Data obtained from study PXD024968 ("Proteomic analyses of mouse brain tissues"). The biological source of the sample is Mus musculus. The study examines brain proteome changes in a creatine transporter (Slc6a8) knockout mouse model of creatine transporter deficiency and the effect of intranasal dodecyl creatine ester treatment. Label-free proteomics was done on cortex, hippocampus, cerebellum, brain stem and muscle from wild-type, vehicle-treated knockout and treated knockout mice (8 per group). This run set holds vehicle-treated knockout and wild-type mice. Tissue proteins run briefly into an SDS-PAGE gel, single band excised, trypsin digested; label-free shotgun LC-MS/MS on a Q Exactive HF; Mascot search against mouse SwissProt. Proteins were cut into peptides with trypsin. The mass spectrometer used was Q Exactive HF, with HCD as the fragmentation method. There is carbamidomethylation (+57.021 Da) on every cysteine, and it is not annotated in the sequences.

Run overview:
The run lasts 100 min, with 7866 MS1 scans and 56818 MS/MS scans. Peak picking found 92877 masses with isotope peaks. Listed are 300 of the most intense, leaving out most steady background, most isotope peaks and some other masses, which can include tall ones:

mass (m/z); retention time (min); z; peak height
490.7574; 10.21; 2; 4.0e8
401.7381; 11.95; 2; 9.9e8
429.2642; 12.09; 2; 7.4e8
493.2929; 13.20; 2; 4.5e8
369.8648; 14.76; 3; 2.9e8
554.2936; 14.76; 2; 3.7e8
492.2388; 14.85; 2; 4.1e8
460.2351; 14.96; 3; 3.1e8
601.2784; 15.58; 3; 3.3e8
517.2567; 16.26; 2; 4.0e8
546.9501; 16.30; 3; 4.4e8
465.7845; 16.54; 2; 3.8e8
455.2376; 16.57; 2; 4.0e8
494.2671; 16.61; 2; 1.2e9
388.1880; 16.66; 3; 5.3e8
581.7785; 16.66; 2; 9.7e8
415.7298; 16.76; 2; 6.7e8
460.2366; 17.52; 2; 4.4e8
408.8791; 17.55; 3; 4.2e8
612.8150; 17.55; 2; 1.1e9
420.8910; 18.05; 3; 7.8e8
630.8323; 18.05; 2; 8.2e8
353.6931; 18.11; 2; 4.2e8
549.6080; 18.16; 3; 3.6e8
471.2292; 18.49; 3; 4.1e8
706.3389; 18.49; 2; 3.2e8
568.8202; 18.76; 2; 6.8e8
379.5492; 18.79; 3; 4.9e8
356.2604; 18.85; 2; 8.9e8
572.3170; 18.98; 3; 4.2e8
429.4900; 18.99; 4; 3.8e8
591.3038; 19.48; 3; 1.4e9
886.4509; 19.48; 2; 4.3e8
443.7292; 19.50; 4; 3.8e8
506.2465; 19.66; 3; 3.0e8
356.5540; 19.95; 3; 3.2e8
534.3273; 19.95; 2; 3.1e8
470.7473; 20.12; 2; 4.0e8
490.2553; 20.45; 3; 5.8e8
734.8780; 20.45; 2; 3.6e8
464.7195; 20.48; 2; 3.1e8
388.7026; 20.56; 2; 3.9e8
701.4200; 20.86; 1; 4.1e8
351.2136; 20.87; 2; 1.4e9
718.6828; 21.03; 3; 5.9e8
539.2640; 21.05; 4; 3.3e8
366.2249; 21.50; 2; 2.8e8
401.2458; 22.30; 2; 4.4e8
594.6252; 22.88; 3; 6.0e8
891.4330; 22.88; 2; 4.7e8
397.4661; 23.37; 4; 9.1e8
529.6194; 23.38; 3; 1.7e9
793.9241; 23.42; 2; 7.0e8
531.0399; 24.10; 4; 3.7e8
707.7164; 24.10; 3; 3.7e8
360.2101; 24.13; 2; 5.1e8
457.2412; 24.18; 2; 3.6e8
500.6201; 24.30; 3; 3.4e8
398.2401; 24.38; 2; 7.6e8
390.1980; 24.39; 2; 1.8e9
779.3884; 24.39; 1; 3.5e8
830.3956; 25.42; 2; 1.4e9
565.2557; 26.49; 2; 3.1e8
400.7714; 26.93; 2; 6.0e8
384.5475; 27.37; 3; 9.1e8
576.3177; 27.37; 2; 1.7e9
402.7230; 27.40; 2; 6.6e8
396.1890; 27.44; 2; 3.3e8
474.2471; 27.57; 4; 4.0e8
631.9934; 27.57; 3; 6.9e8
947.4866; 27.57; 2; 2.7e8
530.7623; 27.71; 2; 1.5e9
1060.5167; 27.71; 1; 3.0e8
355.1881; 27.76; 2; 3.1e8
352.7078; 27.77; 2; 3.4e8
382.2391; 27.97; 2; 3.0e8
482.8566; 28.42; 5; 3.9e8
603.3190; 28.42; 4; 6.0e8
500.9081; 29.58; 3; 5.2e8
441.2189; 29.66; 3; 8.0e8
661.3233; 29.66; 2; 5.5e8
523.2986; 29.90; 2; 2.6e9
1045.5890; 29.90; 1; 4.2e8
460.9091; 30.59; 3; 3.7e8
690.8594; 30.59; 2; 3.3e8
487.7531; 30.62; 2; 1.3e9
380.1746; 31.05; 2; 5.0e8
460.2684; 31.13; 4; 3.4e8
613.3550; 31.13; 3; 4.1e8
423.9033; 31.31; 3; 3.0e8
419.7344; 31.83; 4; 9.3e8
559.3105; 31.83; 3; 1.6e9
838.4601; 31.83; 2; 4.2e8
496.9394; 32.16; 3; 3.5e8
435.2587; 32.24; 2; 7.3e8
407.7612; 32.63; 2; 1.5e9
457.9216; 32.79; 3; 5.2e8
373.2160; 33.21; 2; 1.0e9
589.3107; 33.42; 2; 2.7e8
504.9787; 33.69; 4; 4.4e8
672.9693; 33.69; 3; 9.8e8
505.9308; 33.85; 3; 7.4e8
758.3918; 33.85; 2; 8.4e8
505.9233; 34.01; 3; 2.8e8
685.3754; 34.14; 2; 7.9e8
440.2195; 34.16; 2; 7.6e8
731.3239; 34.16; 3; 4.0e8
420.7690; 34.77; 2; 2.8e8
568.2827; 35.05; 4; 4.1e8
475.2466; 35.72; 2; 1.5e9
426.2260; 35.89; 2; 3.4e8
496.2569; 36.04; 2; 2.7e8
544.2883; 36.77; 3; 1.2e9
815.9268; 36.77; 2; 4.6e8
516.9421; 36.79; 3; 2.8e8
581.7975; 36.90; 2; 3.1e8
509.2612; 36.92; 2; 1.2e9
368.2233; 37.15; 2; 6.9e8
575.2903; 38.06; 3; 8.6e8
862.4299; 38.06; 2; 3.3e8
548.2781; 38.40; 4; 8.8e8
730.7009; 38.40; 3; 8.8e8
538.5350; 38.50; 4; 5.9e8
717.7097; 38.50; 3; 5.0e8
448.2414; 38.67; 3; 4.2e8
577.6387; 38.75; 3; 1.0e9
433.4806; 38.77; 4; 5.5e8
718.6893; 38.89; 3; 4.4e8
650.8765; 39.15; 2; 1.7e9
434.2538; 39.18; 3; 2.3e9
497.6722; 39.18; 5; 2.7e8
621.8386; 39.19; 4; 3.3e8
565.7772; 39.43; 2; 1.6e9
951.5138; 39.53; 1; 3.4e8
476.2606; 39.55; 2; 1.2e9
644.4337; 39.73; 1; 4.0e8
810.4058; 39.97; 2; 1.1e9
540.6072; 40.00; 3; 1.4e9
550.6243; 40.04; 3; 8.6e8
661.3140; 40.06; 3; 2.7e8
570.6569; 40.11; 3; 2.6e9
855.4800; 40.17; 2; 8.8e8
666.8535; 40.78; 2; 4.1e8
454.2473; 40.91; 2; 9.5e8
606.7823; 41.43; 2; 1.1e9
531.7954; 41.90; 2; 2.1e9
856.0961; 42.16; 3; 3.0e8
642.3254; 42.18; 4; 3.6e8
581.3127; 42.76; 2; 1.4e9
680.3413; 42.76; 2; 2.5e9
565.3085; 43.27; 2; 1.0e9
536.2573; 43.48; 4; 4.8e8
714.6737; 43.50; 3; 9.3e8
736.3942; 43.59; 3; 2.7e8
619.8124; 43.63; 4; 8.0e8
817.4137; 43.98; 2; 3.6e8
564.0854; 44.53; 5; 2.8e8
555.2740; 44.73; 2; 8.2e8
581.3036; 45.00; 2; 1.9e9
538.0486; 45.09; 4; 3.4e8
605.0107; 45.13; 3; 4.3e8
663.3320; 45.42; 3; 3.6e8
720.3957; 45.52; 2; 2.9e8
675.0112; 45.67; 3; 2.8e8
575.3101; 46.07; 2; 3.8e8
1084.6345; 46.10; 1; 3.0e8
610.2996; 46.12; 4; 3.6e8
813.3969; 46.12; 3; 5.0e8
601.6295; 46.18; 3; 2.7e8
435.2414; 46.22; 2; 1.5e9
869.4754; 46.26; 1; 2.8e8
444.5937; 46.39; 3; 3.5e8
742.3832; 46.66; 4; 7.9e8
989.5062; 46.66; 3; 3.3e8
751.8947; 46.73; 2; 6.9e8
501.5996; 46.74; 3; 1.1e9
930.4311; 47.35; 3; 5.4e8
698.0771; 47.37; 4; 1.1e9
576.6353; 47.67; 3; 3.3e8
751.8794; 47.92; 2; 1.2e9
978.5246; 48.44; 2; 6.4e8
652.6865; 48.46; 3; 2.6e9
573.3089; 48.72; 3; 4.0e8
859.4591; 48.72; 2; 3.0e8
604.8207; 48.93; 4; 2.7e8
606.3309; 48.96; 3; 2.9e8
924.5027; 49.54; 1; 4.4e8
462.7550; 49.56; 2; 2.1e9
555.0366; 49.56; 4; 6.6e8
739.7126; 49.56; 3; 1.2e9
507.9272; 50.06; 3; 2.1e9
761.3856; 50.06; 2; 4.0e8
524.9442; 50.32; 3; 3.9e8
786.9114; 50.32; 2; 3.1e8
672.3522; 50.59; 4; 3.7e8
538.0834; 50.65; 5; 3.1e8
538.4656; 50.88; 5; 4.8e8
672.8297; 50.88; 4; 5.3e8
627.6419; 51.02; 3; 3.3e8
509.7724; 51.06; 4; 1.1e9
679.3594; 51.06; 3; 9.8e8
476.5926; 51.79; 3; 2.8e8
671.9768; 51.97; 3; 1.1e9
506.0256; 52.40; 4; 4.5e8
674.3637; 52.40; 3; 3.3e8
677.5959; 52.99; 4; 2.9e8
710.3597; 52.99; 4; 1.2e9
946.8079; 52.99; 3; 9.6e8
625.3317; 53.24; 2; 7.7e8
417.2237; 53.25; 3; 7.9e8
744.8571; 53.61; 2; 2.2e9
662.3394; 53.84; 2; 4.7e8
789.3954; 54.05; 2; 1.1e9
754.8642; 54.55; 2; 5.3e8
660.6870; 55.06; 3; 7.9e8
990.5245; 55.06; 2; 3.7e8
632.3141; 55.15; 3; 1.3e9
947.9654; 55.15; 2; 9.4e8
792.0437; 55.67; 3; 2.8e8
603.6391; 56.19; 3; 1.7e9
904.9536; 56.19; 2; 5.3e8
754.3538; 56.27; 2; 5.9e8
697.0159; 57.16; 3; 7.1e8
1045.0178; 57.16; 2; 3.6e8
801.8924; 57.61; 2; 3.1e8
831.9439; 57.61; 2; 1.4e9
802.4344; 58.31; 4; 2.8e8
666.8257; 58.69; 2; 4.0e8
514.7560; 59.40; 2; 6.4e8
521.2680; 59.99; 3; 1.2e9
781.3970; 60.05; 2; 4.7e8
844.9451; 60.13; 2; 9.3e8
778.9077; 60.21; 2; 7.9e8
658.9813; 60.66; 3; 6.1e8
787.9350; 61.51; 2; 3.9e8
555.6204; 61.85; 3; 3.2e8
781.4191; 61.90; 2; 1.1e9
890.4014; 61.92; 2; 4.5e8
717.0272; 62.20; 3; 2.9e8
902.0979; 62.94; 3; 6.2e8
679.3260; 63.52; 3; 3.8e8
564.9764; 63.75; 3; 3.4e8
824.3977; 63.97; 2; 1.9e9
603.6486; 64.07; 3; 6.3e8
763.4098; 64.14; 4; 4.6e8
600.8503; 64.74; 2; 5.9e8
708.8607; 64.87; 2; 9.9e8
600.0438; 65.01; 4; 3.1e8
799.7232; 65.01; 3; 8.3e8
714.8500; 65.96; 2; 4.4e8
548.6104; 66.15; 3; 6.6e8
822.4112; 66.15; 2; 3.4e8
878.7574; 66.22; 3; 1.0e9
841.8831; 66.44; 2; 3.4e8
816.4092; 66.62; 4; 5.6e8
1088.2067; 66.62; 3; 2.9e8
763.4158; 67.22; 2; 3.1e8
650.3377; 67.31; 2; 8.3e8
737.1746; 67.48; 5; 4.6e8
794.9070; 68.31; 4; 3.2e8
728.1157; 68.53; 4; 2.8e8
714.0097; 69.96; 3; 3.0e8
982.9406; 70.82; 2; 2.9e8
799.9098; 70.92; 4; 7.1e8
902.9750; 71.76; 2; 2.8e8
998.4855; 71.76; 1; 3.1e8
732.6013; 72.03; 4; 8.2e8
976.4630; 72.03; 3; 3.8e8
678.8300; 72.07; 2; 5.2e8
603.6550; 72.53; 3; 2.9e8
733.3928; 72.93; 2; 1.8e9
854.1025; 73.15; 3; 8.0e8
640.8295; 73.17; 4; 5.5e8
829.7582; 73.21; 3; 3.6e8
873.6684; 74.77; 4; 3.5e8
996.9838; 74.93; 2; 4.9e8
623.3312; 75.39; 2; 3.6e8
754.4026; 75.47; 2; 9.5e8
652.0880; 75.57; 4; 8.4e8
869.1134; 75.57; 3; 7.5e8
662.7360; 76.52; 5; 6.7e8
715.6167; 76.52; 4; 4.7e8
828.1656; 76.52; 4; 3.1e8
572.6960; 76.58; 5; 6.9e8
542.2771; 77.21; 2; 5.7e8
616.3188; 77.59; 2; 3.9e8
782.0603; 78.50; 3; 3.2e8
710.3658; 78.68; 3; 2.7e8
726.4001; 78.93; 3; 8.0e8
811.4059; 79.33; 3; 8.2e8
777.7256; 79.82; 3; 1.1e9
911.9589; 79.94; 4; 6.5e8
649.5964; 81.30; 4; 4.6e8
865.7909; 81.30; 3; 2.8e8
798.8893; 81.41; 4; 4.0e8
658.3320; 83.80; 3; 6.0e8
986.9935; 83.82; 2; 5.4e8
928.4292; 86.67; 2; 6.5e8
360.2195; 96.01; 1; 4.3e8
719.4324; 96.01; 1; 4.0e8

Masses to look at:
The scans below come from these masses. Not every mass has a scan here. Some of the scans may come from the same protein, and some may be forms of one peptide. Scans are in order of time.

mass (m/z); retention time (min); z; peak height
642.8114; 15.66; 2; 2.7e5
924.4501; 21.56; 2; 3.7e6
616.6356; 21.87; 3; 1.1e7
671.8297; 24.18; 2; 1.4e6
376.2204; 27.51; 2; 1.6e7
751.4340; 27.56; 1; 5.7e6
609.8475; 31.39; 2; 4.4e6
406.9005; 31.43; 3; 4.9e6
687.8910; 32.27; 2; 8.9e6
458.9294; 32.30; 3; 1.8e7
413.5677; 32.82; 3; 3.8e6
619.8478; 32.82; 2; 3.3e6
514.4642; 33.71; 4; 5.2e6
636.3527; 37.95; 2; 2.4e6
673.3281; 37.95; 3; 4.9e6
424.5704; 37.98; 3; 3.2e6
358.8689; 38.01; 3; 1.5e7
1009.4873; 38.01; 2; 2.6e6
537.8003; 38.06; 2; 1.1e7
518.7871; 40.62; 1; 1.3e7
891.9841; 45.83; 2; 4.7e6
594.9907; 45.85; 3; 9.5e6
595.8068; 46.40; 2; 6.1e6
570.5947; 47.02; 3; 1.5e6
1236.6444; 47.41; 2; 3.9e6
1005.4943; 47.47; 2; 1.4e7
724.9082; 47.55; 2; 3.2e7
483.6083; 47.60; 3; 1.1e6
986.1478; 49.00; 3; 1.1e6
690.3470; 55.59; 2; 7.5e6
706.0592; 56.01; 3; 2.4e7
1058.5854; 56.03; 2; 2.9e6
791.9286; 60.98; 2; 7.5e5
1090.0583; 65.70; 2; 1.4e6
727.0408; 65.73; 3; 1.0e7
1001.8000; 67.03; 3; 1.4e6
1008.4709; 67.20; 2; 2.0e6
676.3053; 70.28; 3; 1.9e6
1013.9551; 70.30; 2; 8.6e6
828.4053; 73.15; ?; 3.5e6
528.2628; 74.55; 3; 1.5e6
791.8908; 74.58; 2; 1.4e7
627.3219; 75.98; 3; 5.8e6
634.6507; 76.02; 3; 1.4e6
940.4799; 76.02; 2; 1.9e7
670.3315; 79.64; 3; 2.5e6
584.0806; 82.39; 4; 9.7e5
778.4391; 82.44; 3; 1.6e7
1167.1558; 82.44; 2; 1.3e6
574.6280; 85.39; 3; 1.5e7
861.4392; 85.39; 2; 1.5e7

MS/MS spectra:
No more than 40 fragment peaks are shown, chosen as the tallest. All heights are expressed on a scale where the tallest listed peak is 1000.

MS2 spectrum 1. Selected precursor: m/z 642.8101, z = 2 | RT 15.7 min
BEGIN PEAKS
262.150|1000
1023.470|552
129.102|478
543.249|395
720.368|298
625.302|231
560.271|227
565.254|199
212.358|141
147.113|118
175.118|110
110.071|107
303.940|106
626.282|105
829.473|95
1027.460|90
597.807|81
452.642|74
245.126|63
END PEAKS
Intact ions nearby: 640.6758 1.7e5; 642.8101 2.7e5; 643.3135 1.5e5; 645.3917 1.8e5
Peaks accounted for: 175.12 y1 | 262.15 y2 | 565.25 y5 | 1027.46 y9 | 720.37 b6 | 1023.47 b9 | 245.13 y2-17
Call: TRAYIDSTDSR
Conf.: 0.90

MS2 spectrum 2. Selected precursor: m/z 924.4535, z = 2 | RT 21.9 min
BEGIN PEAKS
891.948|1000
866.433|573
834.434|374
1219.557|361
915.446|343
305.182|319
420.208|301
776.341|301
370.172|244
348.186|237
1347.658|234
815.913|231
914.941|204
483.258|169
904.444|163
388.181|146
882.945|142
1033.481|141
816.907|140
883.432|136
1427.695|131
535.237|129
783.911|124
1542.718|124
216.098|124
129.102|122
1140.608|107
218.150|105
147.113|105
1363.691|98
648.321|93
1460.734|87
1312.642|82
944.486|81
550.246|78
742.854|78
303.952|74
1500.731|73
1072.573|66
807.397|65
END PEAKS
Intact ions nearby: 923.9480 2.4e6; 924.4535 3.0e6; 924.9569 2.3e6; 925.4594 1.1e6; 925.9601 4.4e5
Peaks accounted for: 147.11 y1 | 348.19 y4 | 550.25 y6 | 776.34 y8 | 904.44 y9 | 1033.48 y10 | 1219.56 y11 | 1347.66 y12 | 1460.73 y13 | 816.91 y15^2+ | 216.10 b2 | 388.18 b4 | 944.49 b8 | 1072.57 b9 | 1500.73 b13 | 129.10 y1-18 | 370.17 b4-18 | 483.26 b5-18 | 915.45 parent-18^2+
Call: NTATIKWEKPESDGGSK
Conf.: 0.90
Probably co-isolated: DTPPKREEM[Oxidation]VLDDSAK, 2+, precursor 923.95. Ions: 218.15 y2 | 305.18 y3 | 420.21 y4 | 535.24 y5 | 648.32 y6 | 1542.72 b13

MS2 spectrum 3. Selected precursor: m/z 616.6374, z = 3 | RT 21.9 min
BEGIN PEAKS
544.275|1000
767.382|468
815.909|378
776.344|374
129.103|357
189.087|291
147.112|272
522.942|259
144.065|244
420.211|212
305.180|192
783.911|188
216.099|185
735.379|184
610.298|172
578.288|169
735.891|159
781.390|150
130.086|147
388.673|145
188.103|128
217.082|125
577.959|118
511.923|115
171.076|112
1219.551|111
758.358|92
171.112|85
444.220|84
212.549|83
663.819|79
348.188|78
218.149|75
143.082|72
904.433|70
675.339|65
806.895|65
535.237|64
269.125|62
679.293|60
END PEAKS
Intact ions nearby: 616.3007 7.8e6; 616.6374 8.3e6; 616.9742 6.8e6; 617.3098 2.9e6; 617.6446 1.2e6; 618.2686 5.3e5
Same neutral mass as scan 2, at another charge and at about the same time. Recurring here: scan 2's b2, y1, y4, y8, y9 and y11.
Peaks accounted for: 147.11 y1 | 348.19 y4 | 679.29 y7 | 776.34 y8 | 388.67 y8^2+ | 904.43 y9 | 1219.55 y11 | 781.39 y14^2+ | 216.10 b2 | 129.10 y1-18 | 130.09 y1-17 | 269.13 b3-18 | 188.10 a2 | 444.22 internal KWE
Call: NTATIKWEKPESDGGSK
Conf.: 0.90

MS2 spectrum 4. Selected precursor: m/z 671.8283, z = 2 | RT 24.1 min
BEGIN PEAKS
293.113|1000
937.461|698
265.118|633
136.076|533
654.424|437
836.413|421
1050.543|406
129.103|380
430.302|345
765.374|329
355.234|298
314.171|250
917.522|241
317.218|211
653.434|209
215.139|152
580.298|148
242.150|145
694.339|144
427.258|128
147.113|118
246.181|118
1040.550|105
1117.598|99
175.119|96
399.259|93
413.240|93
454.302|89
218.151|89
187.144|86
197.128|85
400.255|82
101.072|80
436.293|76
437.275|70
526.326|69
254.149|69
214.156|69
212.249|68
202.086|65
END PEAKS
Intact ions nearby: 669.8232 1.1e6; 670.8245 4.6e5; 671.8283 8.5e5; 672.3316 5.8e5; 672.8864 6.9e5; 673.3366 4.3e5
Peaks accounted for: 147.11 y1 | 580.30 y6 | 694.34 y7 | 765.37 y8 | 836.41 y9 | 937.46 y10 | 1050.54 y11 | 293.11 b2 | 129.10 y1-18 | 265.12 a2 | 187.14 internal IT-28 | 197.13 internal IT-18 | 215.14 internal IT | 136.08 immonium Y
Call: YEITAANSSGTTK
Conf.: 0.99

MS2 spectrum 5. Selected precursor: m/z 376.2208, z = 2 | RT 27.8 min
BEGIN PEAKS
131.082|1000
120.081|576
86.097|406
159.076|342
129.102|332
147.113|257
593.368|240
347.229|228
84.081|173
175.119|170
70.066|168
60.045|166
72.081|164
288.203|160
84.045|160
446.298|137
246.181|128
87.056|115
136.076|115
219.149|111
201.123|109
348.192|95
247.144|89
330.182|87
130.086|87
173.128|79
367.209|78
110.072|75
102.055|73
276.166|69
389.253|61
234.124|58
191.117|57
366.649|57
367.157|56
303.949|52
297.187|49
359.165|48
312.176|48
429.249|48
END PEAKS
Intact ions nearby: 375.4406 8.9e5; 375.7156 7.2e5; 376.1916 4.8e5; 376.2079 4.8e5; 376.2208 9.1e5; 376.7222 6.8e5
Peaks accounted for: 147.11 y1 | 246.18 y2 | 347.23 y3 | 446.30 y4 | 593.37 y5 | 297.19 y5^2+ | 159.08 b2 | 129.10 y1-18 | 130.09 y1-17 | 60.05 a1 | 131.08 a2 | 173.13 internal VT-28 | 201.12 internal VT | 219.15 internal FV-28 | 247.14 internal FV | 330.18 internal FVT-18 | 348.19 internal FVT | 72.08 immonium V | 84.08 immonium K-17 | 120.08 immonium F
Call: SAFVTVK
Conf.: 0.99

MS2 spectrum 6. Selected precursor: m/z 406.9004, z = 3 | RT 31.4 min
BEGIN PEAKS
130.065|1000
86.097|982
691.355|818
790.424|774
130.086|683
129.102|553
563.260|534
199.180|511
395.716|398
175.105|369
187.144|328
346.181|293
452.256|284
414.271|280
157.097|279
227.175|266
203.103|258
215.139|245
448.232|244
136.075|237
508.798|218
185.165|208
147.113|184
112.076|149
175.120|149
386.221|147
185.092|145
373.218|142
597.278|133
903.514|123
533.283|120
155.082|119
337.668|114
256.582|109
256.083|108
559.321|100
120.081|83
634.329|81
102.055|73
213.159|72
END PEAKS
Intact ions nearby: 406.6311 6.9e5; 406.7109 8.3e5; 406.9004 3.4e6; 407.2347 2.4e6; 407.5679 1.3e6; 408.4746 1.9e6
Peaks accounted for: 175.12 y1 | 448.23 y3 | 563.26 y4 | 691.36 y5 | 346.18 y5^2+ | 790.42 y6 | 395.72 y6^2+ | 903.51 y7 | 452.26 y7^2+ | 508.80 y8^2+ | 559.32 y9^2+ | 373.22 y9^3+ | 203.10 b2 | 337.67 y5-17^2+ | 185.09 b2-18 | 175.11 a2 | 185.17 internal IV-28 | 187.14 internal TL-28 | 199.18 internal LI-28 | 213.16 internal IV | 215.14 internal TL | 227.18 internal LI | 86.10 immonium L/I
Call: TTLIVKDCIR
Conf.: 0.99

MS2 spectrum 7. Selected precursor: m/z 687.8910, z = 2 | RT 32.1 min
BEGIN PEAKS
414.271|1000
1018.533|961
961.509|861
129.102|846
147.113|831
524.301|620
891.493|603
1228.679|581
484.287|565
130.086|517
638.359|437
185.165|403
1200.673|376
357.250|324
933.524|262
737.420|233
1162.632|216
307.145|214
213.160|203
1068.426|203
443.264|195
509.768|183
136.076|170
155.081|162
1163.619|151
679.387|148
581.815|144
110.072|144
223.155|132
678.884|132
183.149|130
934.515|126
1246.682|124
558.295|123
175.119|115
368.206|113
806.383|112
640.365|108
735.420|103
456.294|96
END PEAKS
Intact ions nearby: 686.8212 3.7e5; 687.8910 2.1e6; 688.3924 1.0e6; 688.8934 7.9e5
Peaks accounted for: 147.11 y1 | 357.25 y3 | 414.27 y4 | 640.37 y6 | 737.42 y7 | 891.49 y9 | 524.30 y10^2+ | 581.82 y11^2+ | 213.16 b2 | 484.29 b4 | 638.36 b6 | 735.42 b7 | 961.51 b9 | 1018.53 b10 | 509.77 b10^2+ | 558.30 b11^2+ | 1228.68 b12 | 129.10 y1-18 | 130.09 y1-17 | 185.17 a2 | 456.29 a4 | 1200.67 a12 | 678.88 parent-18^2+ | 155.08 internal PG | 679.39 parent-18^2+ M+1
Call: VLDRPGPPEGPLK
Conf.: 0.99

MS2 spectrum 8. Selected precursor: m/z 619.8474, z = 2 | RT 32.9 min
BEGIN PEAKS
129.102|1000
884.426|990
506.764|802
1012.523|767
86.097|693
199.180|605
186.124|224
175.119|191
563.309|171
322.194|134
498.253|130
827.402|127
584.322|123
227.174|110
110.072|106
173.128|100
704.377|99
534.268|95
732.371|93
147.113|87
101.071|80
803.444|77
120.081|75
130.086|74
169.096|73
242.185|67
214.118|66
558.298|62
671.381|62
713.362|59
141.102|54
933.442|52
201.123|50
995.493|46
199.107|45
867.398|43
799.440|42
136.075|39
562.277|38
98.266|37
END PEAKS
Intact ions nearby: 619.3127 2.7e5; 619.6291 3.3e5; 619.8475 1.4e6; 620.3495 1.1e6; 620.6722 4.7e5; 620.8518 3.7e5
Peaks accounted for: 175.12 y1 | 584.32 y4 | 713.36 y5 | 827.40 y6 | 884.43 y7 | 1012.52 y8 | 506.76 y8^2+ | 563.31 y9^2+ | 227.17 b2 | 867.40 y7-17 | 995.49 y8-17 | 498.25 y8-17^2+ | 199.18 a2 | 186.12 internal KG | 242.19 internal IK | 86.10 immonium L/I | 120.08 immonium F | 136.08 immonium Y
Call: IIKGNEYVFR
Conf.: 0.99

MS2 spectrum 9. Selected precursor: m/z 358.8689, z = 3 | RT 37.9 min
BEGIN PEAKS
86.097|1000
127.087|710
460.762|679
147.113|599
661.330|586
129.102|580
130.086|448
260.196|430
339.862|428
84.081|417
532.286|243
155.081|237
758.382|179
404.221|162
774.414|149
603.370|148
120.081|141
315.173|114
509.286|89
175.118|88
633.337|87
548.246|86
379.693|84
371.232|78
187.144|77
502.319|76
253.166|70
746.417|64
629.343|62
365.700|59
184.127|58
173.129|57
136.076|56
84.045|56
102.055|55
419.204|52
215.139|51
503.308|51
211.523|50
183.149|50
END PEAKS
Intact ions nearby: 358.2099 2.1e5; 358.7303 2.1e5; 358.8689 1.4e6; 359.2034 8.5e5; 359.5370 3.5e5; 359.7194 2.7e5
Peaks accounted for: 147.11 y1 | 260.20 y2 | 404.22 y6^2+ | 460.76 y7^2+ | 509.29 y8^2+ | 339.86 y8^3+ | 155.08 b2 | 129.10 y1-18 | 130.09 y1-17 | 371.23 y3-18 | 127.09 a2 | 419.20 internal RFD | 532.29 internal IRFD | 548.25 internal RFDE | 629.34 internal PIRFD | 758.38 internal PIRFDE | 84.05 immonium E-18 | 84.08 immonium K-17 | 86.10 immonium L/I | 102.06 immonium E | 120.08 immonium F
Call: GPIRFDEIK
Conf.: 0.99

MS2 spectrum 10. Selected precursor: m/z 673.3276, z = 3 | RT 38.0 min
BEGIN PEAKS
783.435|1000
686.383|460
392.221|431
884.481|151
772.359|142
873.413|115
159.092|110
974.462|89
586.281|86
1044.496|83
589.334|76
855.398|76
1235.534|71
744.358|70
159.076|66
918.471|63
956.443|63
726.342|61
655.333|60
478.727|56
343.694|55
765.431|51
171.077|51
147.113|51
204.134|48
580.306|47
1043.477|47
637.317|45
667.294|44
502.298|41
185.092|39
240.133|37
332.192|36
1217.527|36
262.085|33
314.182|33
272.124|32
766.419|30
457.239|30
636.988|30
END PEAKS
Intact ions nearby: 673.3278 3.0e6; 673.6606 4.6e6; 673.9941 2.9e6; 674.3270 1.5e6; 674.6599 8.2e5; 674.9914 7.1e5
Peaks accounted for: 147.11 y1 | 204.13 y2 | 332.19 y3 | 502.30 y5 | 589.33 y6 | 686.38 y7 | 343.69 y7^2+ | 783.44 y8 | 392.22 y8^2+ | 884.48 y9 | 457.24 b5 | 586.28 b6 | 772.36 b7 | 873.41 b8 | 974.46 b9 | 1235.53 b11 | 314.18 y3-18 | 765.43 y8-18 | 855.40 b8-18 | 956.44 b9-18 | 478.73 b9-18^2+ | 1217.53 b11-18 | 185.09 internal PS | 262.09 internal TC | 580.31 internal PPSGLQ | 159.09 immonium W
Call: KAAADEWTTCTPPSGLQGK
Conf.: 0.99

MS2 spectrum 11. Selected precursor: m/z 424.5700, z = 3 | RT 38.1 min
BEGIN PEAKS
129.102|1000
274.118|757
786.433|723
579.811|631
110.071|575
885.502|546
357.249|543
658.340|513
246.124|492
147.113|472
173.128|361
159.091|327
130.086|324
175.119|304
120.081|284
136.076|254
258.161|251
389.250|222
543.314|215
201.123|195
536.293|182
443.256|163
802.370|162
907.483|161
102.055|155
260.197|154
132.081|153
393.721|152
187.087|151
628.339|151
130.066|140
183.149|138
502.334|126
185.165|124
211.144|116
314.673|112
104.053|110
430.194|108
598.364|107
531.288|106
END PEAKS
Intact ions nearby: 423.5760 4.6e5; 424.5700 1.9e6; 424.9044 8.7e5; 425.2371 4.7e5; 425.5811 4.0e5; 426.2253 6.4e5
Peaks accounted for: 147.11 y1 | 260.20 y2 | 357.25 y3 | 543.31 y5 | 658.34 y6 | 786.43 y7 | 393.72 y7^2+ | 885.50 y8 | 443.26 y8^2+ | 536.29 y9^2+ | 579.81 y10^2+ | 201.12 b2 | 129.10 y1-18 | 130.09 y1-17 | 173.13 a2 | 183.15 internal PL-28 | 211.14 internal PL | 246.12 internal SW-28 | 274.12 internal SW | 430.19 internal KDGE | 102.06 immonium E | 159.09 immonium W
Call: ISWVKDGEPLK
Conf.: 0.99

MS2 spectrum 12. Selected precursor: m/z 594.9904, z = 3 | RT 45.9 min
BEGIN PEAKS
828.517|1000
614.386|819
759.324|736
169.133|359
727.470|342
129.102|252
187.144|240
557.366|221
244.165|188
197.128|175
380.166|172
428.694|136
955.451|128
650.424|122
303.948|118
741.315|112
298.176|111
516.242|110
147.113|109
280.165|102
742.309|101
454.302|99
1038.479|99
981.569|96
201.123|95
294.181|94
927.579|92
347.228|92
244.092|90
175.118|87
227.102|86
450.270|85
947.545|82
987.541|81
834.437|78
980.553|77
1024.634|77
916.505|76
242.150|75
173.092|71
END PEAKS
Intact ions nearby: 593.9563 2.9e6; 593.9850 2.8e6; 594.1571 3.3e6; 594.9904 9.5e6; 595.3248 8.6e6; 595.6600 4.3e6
Peaks accounted for: 147.11 y1 | 347.23 y3 | 557.37 y5 | 614.39 y6 | 727.47 y7 | 828.52 y8 | 927.58 y9 | 1024.63 y10 | 244.09 b2 | 759.32 b7 | 380.17 b7^2+ | 428.69 b8^2+ | 955.45 b9 | 129.10 y1-18 | 741.32 b7-18 | 1038.48 b10-18 | 169.13 internal PV-28 | 197.13 internal PV | 201.12 internal VT | 280.17 internal PVT-18 | 298.18 internal PVT
Call: NEKGQSDPVTIGPLTVK
Conf.: 0.99

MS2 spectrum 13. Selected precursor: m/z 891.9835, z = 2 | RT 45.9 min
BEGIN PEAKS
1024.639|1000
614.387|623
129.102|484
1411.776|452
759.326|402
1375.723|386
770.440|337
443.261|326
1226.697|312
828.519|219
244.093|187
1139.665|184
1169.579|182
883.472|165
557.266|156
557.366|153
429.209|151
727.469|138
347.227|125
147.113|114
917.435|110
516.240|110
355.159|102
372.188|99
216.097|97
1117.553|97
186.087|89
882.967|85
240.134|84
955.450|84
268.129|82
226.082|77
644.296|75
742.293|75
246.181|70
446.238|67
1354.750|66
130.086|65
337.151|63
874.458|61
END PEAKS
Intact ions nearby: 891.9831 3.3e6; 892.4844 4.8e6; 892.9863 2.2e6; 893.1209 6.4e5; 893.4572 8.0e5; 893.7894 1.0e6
Same neutral mass as scan 12, in a different charge state and at about the same time. The peaks in common include that scan's b9, y1, y3, y5, y6, y7, y8 and y10.
Peaks accounted for: 147.11 y1 | 246.18 y2 | 347.23 y3 | 557.37 y5 | 614.39 y6 | 727.47 y7 | 828.52 y8 | 1024.64 y10 | 1139.67 y11 | 1226.70 y12 | 1354.75 y13 | 1411.78 y14 | 770.44 y15^2+ | 244.09 b2 | 372.19 b3 | 429.21 b4 | 557.27 b5 | 644.30 b6 | 759.33 b7 | 955.45 b9 | 1169.58 b11 | 129.10 y1-18 | 130.09 y1-17 | 226.08 b2-18 | 355.16 b3-17 | 742.29 b7-17 | 216.10 a2 | 883.47 parent-17^2+ | 186.09 internal GQ
Call: NEKGQSDPVTIGPLTVK
Conf.: 0.99

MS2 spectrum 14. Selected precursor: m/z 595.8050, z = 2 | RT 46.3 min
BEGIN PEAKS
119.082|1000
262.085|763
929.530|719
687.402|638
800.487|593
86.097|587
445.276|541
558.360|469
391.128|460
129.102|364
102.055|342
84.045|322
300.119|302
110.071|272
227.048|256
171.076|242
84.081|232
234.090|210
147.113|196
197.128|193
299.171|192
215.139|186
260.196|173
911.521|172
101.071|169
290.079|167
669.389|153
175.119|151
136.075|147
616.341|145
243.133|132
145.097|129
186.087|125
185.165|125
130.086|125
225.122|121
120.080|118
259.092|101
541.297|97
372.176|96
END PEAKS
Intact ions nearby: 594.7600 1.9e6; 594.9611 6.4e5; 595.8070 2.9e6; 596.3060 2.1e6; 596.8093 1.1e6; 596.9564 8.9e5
Peaks accounted for: 147.11 y1 | 260.20 y2 | 445.28 y4 | 558.36 y5 | 687.40 y6 | 800.49 y7 | 929.53 y8 | 262.09 b2 | 391.13 b3 | 129.10 y1-18 | 130.09 y1-17 | 669.39 y6-18 | 911.52 y8-18 | 234.09 a2 | 186.09 internal GQ | 215.14 internal EI-28 | 225.12 internal EI-18 | 243.13 internal EI | 290.08 internal CE | 299.17 internal IGQ | 372.18 internal EIE | 84.05 immonium E-18 | 84.08 immonium K-17 | 86.10 immonium L/I | 101.07 immonium Q | 102.06 immonium E
Call: TCEIEIGQLK
Conf.: 0.99

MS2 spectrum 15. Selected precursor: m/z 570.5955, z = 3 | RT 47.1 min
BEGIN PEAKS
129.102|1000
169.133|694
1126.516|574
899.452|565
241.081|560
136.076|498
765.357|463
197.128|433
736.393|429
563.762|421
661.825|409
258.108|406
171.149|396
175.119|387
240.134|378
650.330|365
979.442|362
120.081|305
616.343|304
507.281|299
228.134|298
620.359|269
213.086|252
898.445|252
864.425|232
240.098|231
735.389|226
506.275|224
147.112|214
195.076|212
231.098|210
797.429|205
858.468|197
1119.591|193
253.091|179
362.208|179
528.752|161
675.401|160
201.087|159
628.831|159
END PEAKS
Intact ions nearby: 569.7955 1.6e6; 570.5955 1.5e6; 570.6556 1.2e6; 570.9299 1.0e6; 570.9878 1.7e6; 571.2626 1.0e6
Peaks accounted for: 147.11 y1 | 650.33 y5 | 765.36 y6 | 864.43 y7 | 979.44 y8 | 1126.52 y9 | 563.76 y9^2+ | 661.83 y11^2+ | 129.10 y1-18 | 241.08 b2-18 | 231.10 a2 | 120.08 immonium F
Call: EEEPVFDVDSEMRK
Conf.: 0.99

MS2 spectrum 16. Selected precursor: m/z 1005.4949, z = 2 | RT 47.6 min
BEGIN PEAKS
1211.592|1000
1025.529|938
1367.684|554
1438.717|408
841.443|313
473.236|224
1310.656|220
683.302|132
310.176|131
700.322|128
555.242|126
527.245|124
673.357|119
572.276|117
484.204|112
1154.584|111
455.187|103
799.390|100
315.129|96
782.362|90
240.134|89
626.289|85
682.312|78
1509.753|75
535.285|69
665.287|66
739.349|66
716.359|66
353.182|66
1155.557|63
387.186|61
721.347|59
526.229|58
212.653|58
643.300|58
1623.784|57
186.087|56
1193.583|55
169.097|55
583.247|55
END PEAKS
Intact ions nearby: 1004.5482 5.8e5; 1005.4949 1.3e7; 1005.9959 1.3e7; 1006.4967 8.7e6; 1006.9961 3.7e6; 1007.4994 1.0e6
Peaks accounted for: 310.18 y2 | 473.24 y3 | 673.36 y5 | 841.44 y7 | 1025.53 y9 | 1154.58 y10 | 1211.59 y11 | 1310.66 y12 | 1367.68 y13 | 1438.72 y14 | 1509.75 y15 | 1623.78 y16 | 387.19 b4 | 643.30 b7 | 700.32 b8 | 799.39 b9 | 1193.58 y11-18 | 169.10 b2-18 | 240.13 b3-18 | 484.20 b5-17 | 555.24 b6-17 | 682.31 b8-18 | 683.30 b8-17 | 782.36 b9-17 | 186.09 internal NA | 315.13 internal AEN | 353.18 internal PSPA | 527.25 internal TVYY
Call: VSAENAAGVGEPSPATVYYK
Conf.: 0.99

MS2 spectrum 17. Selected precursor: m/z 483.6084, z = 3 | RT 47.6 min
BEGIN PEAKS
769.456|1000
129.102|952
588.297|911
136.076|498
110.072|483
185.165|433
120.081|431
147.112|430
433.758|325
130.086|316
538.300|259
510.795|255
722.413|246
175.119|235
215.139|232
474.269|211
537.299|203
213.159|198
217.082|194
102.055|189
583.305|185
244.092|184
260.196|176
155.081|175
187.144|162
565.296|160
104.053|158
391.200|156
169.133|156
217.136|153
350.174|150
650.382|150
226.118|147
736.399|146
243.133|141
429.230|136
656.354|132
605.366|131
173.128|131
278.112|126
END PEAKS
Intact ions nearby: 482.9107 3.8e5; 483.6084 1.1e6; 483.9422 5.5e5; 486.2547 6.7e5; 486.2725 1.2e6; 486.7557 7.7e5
Peaks accounted for: 147.11 y1 | 769.46 y7 | 433.76 y8^2+ | 510.80 y10^2+ | 213.16 b2 | 429.23 b4 | 583.31 b6 | 129.10 y1-18 | 130.09 y1-17 | 565.30 b6-18 | 185.17 a2
Call: VLDTPGPPQNLAVK
Conf.: 0.90

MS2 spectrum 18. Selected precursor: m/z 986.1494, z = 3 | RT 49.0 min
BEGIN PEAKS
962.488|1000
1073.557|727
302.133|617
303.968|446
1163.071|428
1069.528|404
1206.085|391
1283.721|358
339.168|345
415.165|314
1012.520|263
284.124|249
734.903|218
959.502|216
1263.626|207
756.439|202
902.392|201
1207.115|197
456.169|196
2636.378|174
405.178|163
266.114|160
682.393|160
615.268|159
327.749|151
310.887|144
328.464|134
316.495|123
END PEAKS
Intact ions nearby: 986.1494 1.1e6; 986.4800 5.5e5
Peaks accounted for: 682.39 y5 | 959.50 y7 | 1283.72 y10 | 734.90 y13^2+ | 962.49 y17^2+ | 1069.53 y19^2+ | 1206.09 y21^2+ | 302.13 b3 | 284.12 b3-18 | 415.17 b4-18 | 456.17 internal PEND
Call: ETAMLSWDVPENDGGAPVKNYHIEKR
Conf.: 0.90

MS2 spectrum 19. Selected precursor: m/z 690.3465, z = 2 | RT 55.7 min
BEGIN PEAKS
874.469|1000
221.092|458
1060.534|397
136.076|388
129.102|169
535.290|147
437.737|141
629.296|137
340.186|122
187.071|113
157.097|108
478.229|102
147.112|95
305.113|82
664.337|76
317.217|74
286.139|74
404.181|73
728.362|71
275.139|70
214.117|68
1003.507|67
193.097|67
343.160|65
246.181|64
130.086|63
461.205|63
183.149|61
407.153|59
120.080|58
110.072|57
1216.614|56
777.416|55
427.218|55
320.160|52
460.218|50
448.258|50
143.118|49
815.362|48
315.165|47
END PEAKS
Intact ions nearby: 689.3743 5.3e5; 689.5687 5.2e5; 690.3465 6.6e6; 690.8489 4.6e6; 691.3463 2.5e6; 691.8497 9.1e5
Peaks accounted for: 147.11 y1 | 246.18 y2 | 317.22 y3 | 448.26 y4 | 535.29 y5 | 664.34 y6 | 777.42 y7 | 874.47 y8 | 437.74 y8^2+ | 1003.51 y9 | 1060.53 y10 | 1216.61 y12 | 221.09 b2 | 320.16 b3 | 129.10 y1-18 | 130.09 y1-17 | 193.10 a2 | 157.10 internal GV | 187.07 internal GE | 214.12 internal GVG | 286.14 internal VGE | 340.19 internal EPL | 343.16 internal GVGE | 427.22 internal PLES | 461.21 internal LESM | 629.30 internal PLESMA | 136.08 immonium Y
Call: YGVGEPLESMAVK
Conf.: 0.99

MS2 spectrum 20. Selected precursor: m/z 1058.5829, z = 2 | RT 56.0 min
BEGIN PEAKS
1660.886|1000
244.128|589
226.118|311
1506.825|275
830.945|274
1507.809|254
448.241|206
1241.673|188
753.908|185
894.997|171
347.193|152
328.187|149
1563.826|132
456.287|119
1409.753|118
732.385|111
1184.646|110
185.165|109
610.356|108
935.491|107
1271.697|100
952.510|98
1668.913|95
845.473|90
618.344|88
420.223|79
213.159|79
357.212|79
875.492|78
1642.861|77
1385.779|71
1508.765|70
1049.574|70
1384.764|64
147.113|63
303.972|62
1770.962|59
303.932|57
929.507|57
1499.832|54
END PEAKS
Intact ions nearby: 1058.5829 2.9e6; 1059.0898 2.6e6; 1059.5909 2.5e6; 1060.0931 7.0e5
Peaks accounted for: 147.11 y1 | 347.19 y3 | 448.24 y4 | 618.34 y6 | 732.39 y7 | 845.47 y8 | 1184.65 y11 | 1241.67 y12 | 1409.75 y14 | 1506.83 y15 | 753.91 y15^2+ | 1563.83 y16 | 1660.89 y17 | 830.95 y17^2+ | 895.00 y18^2+ | 952.51 y19^2+ | 213.16 b2 | 328.19 b3 | 456.29 b4 | 610.36 b6 | 875.49 b9 | 1271.70 b13 | 1384.76 b14 | 1668.91 b17 | 1642.86 y17-18 | 1770.96 y18-18 | 185.17 a2 | 1049.57 parent-18^2+ | 226.12 internal PAG | 244.13 internal DK | 357.21 internal LDK | 420.22 internal PGPPA | 1385.78 b14 M+1
Call: VLDKPGPPAGPLEINGLTAEK
Conf.: 0.99

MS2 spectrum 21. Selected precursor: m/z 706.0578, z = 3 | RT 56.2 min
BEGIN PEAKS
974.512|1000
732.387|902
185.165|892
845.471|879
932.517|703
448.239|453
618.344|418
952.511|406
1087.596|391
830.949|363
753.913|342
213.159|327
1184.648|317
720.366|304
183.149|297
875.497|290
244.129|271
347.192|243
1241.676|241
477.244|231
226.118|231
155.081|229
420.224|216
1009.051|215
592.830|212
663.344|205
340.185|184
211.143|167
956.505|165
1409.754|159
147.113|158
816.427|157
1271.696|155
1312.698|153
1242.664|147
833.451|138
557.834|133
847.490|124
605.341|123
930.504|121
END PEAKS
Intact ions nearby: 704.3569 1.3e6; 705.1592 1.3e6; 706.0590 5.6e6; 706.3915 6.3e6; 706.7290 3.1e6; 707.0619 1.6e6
Same neutral mass as scan 20, in a different charge state and at about the same time. Recurring here: scan 20's y7, y8, y11, y12, y14, y15^2+, y17^2+ and y19^2+.
Peaks accounted for: 147.11 y1 | 347.19 y3 | 448.24 y4 | 618.34 y6 | 732.39 y7 | 845.47 y8 | 974.51 y9 | 1087.60 y10 | 1184.65 y11 | 592.83 y11^2+ | 1241.68 y12 | 1312.70 y13 | 1409.75 y14 | 753.91 y15^2+ | 830.95 y17^2+ | 952.51 y19^2+ | 1009.05 y20^2+ | 213.16 b2 | 875.50 b9 | 932.52 b10 | 1271.70 b13 | 956.51 y9-18 | 185.17 a2 | 155.08 internal PG | 183.15 internal PL-28 | 211.14 internal PL | 226.12 internal PAG | 244.13 internal DK | 340.19 internal PLE | 420.22 internal PGPPA | 477.24 internal PGPPAG
Call: VLDKPGPPAGPLEINGLTAEK
Conf.: 0.99

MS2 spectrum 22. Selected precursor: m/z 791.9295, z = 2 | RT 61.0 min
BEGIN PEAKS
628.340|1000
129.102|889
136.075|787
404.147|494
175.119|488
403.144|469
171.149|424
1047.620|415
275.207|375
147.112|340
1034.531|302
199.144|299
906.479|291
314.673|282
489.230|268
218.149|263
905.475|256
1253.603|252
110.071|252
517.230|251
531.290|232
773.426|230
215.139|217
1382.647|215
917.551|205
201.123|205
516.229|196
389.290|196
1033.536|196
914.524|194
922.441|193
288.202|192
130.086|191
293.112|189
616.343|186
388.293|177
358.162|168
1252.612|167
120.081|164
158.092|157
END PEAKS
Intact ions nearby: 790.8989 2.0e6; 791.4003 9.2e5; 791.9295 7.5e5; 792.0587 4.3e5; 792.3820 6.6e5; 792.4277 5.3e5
Peaks accounted for: 147.11 y1 | 218.15 y2 | 129.10 y1-18 | 130.09 y1-17 | 201.12 y2-17 | 136.08 immonium Y
Call: YGVSEPLASNIIVAK, carrying a sodium ion in place of a proton (+21.982 Da) at an undetermined site
Conf.: 0.30

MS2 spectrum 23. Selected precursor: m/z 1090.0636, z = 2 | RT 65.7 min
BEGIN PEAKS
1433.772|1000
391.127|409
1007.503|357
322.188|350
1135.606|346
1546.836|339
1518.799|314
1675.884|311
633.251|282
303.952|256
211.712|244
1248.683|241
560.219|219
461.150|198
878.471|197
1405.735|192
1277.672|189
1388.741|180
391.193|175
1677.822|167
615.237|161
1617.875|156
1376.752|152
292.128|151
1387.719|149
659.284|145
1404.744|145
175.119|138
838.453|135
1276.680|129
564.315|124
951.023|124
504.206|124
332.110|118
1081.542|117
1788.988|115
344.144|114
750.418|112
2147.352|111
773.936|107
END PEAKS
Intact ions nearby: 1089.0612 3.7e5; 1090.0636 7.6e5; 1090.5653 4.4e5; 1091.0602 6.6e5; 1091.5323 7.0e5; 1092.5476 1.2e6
Compared with scan 14, the neutral mass is about 988.52 Da heavier. Shared peaks include that scan's b3. Shifted by that mass: that scan's y1 to 1135.61 (y9 here), y4 to 1433.77 (y12 here), y6 to 1675.88 (y14 here), y7 to 1788.99 (y15 here).
Peaks accounted for: 175.12 y1 | 322.19 y2 | 564.32 y4 | 750.42 y6 | 878.47 y7 | 1007.50 y8 | 1135.61 y9 | 1248.68 y10 | 1376.75 y11 | 1433.77 y12 | 1546.84 y13 | 773.94 y13^2+ | 1675.88 y14 | 838.45 y14^2+ | 1788.99 y15 | 391.13 b3 | 504.21 b4 | 633.25 b5 | 951.02 y16-17^2+ | 615.24 b5-18 | 1081.54 parent-17^2+
Call: TCEIEIGQLKEQSVLEFR
Conf.: 0.90

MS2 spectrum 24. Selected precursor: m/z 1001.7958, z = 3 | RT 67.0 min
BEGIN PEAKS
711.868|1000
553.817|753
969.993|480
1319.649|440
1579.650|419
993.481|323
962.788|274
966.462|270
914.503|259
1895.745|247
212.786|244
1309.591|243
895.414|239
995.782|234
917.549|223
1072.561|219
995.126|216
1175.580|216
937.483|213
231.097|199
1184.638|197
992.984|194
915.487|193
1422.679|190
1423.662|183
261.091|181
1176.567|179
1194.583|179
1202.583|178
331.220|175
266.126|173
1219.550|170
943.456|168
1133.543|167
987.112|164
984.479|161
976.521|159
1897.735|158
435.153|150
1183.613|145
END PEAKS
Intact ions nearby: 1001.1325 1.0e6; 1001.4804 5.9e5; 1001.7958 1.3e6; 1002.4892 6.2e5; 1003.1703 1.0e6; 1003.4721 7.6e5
Peaks accounted for: 331.22 y2 | 553.82 y9^2+ | 711.87 y13^2+ | 962.79 y25^3+ | 435.15 b4 | 1579.65 b13 | 1895.75 b17 | 976.52 y8-17 | 995.13 parent-18^3+
Call: DSMTLCWSRPETDGGSDISGYIIERR as its M+2 isotope
Conf.: 0.60

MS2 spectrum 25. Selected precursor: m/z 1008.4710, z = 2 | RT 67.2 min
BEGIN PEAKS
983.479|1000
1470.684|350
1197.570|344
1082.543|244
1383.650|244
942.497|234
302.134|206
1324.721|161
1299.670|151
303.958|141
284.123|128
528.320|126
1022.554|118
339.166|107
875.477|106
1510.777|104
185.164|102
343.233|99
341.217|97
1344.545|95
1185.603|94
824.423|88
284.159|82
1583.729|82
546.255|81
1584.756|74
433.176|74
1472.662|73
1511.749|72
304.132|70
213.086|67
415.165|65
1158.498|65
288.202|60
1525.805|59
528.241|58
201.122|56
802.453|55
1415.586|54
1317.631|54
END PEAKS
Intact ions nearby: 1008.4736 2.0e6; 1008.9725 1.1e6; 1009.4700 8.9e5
Peaks accounted for: 343.23 y3 | 983.48 y10 | 1082.54 y11 | 1197.57 y12 | 1383.65 y13 | 1470.68 y14 | 302.13 b3 | 433.18 b4 | 546.26 b5 | 213.09 b2-18 | 284.12 b3-18 | 415.17 b4-18 | 528.24 b5-18 | 201.12 internal LS | 304.13 internal TAM
Call: ETAMLSWDVPENDGGAPVK
Conf.: 0.99

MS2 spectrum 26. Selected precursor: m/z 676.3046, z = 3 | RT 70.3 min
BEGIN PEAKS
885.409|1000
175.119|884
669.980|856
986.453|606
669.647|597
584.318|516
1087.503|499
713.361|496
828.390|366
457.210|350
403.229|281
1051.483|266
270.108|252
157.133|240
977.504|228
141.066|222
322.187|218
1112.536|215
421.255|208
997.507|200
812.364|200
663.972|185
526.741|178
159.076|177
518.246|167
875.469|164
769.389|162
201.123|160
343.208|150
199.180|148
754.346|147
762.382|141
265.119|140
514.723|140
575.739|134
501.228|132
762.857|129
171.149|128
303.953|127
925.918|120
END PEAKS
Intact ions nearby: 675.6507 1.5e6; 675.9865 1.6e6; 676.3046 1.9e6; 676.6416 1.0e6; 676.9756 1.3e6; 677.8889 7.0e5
Peaks accounted for: 175.12 y1 | 322.19 y2 | 421.26 y3 | 584.32 y4 | 713.36 y5 | 828.39 y6 | 885.41 y7 | 986.45 y8 | 1087.50 y9 | 159.08 b2 | 925.92 y16-18^2+ | 141.07 b2-18 | 270.11 b3-18 | 265.12 internal YT
Call: GTEYTMSGLTTGDEYVFR
Conf.: 0.99

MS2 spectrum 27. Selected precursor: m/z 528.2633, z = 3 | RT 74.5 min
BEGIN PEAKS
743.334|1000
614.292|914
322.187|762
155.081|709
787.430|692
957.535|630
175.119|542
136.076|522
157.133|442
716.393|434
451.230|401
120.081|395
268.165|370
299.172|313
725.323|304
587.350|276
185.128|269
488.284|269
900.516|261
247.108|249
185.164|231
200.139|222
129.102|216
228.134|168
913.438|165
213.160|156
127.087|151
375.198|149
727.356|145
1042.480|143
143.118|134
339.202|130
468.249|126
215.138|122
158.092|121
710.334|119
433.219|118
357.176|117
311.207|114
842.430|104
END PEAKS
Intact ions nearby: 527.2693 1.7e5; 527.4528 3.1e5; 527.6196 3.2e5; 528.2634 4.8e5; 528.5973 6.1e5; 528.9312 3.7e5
Peaks accounted for: 175.12 y1 | 322.19 y2 | 451.23 y3 | 614.29 y4 | 743.33 y5 | 913.44 y7 | 1042.48 y8 | 185.13 b2 | 299.17 b3 | 727.36 b7 | 158.09 y1-17 | 433.22 y3-18 | 725.32 y5-18 | 710.33 b7-17 | 157.13 a2 | 200.14 internal LN-28 | 228.13 internal LN | 357.18 internal NLE | 120.08 immonium F | 136.08 immonium Y
Call: ALNLEEGIEYEFR
Conf.: 0.99

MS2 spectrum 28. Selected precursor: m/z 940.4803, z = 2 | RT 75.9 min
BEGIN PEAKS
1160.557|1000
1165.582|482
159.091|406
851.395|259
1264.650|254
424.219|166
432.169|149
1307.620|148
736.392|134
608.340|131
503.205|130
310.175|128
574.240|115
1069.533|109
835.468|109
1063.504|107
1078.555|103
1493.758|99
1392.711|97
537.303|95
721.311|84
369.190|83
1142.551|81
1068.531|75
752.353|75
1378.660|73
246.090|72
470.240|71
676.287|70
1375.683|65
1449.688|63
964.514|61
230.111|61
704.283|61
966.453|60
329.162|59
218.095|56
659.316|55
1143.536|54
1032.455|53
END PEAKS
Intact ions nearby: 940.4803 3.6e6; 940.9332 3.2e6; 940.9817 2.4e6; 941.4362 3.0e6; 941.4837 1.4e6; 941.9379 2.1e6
Peaks accounted for: 310.18 y2 | 424.22 y3 | 537.30 y4 | 608.34 y5 | 736.39 y6 | 835.47 y7 | 964.51 y8 | 1078.56 y9 | 1165.58 y10 | 1264.65 y11 | 1392.71 y12 | 1493.76 y13 | 1375.68 y12-17 | 369.19 b3-18 | 470.24 b4-18 | 230.11 internal TQ | 159.09 immonium W
Call: LSWTQVSNEVQALNYK
Conf.: 0.99
Probably co-isolated: NMWAAFPPDVGGNVDYK, 2+, precursor 940.93. Ions: 246.09 b2 | 432.17 b3 | 503.21 b4 | 574.24 b5 | 721.31 b6 | 752.35 y7 | 966.45 y9 | 1063.50 y10 | 1160.56 y11 | 1307.62 y12 | 1378.66 y13

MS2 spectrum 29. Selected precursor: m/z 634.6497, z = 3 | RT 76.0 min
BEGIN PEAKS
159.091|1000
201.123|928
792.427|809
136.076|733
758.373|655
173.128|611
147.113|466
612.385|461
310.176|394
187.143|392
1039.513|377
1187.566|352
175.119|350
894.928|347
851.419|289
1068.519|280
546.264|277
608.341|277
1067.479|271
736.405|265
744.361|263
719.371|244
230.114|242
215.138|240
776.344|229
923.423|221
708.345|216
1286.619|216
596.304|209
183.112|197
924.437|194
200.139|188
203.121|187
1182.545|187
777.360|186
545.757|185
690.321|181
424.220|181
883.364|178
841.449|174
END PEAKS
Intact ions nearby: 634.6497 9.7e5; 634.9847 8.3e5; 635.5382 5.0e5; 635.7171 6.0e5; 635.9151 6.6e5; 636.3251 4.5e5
Compared with scan 28, the neutral mass is about 21.98 Da heavier. The peaks in common include scan 28's y2, y3, y5 and y6. Moved by the same mass: that scan's y10 to 1187.57.
Peaks accounted for: 147.11 y1 | 310.18 y2 | 424.22 y3 | 608.34 y5 | 736.41 y6 | 1187.57 y10 | 758.37 y13^2+ | 851.42 y14^2+ | 894.93 y15^2+ | 201.12 b2 | 1067.48 b9 | 719.37 y6-17 | 183.11 b2-18 | 173.13 a2 | 230.11 internal TQ | 136.08 immonium Y | 159.09 immonium W
Call: LSWTQVSNEVQALNYK, carrying a sodium ion in place of a proton (+21.982 Da) at an undetermined site
Conf.: 0.90

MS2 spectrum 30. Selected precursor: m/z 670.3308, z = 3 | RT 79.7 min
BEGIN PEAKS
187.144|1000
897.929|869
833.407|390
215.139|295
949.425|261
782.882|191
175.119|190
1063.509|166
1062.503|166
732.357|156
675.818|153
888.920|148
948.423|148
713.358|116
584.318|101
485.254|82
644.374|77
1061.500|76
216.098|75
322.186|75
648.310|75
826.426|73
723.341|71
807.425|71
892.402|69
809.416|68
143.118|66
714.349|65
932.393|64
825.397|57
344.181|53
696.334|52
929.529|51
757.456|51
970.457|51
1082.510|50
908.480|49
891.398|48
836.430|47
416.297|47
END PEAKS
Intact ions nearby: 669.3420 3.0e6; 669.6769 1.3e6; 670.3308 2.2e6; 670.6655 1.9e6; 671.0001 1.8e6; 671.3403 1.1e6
Peaks accounted for: nothing assigned
Call: none found

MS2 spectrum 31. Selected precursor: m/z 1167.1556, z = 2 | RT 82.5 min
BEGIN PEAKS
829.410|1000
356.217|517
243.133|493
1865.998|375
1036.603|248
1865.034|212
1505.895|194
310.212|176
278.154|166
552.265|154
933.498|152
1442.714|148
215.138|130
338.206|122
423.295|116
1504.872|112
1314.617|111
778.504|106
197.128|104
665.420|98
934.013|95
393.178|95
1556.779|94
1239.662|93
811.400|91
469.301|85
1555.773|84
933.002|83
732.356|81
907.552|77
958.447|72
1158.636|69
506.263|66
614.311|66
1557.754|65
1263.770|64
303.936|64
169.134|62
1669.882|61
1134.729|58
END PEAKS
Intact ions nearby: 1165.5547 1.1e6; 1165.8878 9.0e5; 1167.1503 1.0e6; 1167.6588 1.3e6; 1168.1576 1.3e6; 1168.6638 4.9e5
Peaks accounted for: 278.15 y2 | 393.18 y3 | 506.26 y4 | 732.36 y6 | 829.41 y7 | 958.45 y8 | 1314.62 y11 | 1442.71 y12 | 933.00 y16^2+ | 243.13 b2 | 356.22 b3 | 469.30 b4 | 665.42 b6 | 778.50 b7 | 811.40 y7-18 | 338.21 b3-18 | 215.14 a2 | 1158.64 parent-17^2+ | 169.13 internal PV-28 | 197.13 internal PV | 310.21 internal LPV | 423.30 internal LLPV | 552.27 internal PPEID | 933.50 y16^2+ M+1
Call: ELLLPVLIKDQLEPPEIDMK
Conf.: 0.99

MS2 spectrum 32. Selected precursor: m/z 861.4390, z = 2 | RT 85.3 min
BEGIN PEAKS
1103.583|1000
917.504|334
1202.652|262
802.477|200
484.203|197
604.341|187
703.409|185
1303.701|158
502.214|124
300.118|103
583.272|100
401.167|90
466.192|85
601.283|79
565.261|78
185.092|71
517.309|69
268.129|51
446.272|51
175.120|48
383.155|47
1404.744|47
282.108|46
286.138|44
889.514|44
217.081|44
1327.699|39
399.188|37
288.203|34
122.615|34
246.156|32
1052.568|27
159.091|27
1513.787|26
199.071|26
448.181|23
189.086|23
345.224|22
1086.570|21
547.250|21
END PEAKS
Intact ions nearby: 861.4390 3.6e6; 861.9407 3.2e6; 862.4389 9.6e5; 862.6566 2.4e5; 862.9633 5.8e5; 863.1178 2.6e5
Peaks accounted for: 175.12 y1 | 246.16 y2 | 345.22 y3 | 446.27 y4 | 517.31 y5 | 604.34 y6 | 703.41 y7 | 802.48 y8 | 917.50 y9 | 1103.58 y10 | 1202.65 y11 | 1303.70 y12 | 1404.74 y13 | 217.08 b2 | 199.07 b2-18 | 300.12 b3-18 | 401.17 b4-18 | 502.21 b5-18 | 601.28 b6-18 | 189.09 a2 | 159.09 immonium W
Call: DTTTTVWDVVSATVAR
Conf.: 0.99

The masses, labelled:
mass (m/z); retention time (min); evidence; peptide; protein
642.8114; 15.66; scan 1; TRAYIDSTDSR; Ttn
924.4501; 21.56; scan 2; NTATIKWEKPESDGGSK; Ttn
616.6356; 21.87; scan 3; NTATIKWEKPESDGGSK; Ttn
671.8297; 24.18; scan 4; YEITAANSSGTTK; Ttn
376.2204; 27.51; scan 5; SAFVTVK; Ttn
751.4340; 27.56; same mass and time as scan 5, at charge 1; SAFVTVK; Ttn
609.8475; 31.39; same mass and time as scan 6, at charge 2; TTLIVKDCIR; Ttn
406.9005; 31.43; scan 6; TTLIVKDCIR; Ttn
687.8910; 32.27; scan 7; VLDRPGPPEGPLK; Ttn
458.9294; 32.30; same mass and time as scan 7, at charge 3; VLDRPGPPEGPLK; Ttn
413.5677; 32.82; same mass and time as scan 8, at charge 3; IIKGNEYVFR; Ttn
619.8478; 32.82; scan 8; IIKGNEYVFR; Ttn
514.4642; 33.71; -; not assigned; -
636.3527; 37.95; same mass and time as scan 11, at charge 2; ISWVKDGEPLK; Ttn
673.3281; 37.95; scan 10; KAAADEWTTCTPPSGLQGK; Ttn
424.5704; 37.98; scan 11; ISWVKDGEPLK; Ttn
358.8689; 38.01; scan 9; GPIRFDEIK; Ttn
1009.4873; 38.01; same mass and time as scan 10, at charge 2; KAAADEWTTCTPPSGLQGK; Ttn
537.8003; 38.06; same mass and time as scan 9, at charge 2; GPIRFDEIK; Ttn
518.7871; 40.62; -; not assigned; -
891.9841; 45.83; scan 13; NEKGQSDPVTIGPLTVK; Ttn
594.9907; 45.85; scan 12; NEKGQSDPVTIGPLTVK; Ttn
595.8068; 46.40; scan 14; TCEIEIGQLK; Ttn
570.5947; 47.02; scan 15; EEEPVFDVDSEMRK; Ttn
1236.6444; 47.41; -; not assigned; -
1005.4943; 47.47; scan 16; VSAENAAGVGEPSPATVYYK; Ttn
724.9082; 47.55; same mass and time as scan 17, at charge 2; VLDTPGPPQNLAVK; Ttn
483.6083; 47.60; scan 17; VLDTPGPPQNLAVK; Ttn
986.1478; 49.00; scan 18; ETAMLSWDVPENDGGAPVKNYHIEKR; Ttn
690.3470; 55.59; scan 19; YGVGEPLESMAVK; Ttn
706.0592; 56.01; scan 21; VLDKPGPPAGPLEINGLTAEK; Ttn
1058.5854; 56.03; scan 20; VLDKPGPPAGPLEINGLTAEK; Ttn
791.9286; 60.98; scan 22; YGVSEPLASNIIVAK with a sodium ion in place of a proton (+21.982 Da); the site is not settled (only a guess); Ttn, if the peptide is right
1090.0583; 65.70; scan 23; TCEIEIGQLKEQSVLEFR; Ttn
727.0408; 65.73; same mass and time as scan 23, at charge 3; TCEIEIGQLKEQSVLEFR; Ttn
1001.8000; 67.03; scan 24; DSMTLCWSRPETDGGSDISGYIIERR as its M+2 isotope (uncertain); Ttn, if the peptide is right
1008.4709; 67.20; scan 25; ETAMLSWDVPENDGGAPVK; Ttn
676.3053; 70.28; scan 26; GTEYTMSGLTTGDEYVFR; Ttn
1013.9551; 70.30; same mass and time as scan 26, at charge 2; GTEYTMSGLTTGDEYVFR; Ttn
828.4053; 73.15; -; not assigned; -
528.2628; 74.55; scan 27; ALNLEEGIEYEFR; Ttn
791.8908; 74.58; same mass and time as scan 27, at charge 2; ALNLEEGIEYEFR; Ttn
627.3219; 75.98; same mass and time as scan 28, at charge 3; LSWTQVSNEVQALNYK; Ttn
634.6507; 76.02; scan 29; LSWTQVSNEVQALNYK, carrying a sodium ion in place of a proton (+21.982 Da) at an undetermined site; Ttn
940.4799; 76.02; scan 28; LSWTQVSNEVQALNYK; Ttn
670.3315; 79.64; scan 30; not assigned; -
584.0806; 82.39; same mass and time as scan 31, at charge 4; ELLLPVLIKDQLEPPEIDMK; Ttn
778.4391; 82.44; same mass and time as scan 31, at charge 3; ELLLPVLIKDQLEPPEIDMK; Ttn
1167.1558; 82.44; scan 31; ELLLPVLIKDQLEPPEIDMK; Ttn
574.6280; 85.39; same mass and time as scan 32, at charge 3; DTTTTVWDVVSATVAR; Ttn
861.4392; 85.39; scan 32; DTTTTVWDVVSATVAR; Ttn

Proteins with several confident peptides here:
- Scans 1, 2, 3, 4, 5, 6, 7, 8, 9, 10, 11, 12, 13, 14, 15, 16, 17, 18, 19, 20, 21, 23, 25, 26, 27, 28, 29, 31 and 32: 25 peptides of Titin (Ttn, A2ASS6). These scans cover residues 25153-25168, 25273-25285, 25682-25701, 25894-25914, 26132-26142, 26553-26562, 26587-26599, 26636-26651, 26832-26850, 27099-27115, 27668-27688, 27752-27764, 27928-27945, 27970-27983, 28018-28028, 28081-28106, 28249-28268, 28336-28348, 28819-28828, 29306-29323, 29328-29344 and 29451-29459 of its 35213 residues. Scans 22 and 24 may belong here too.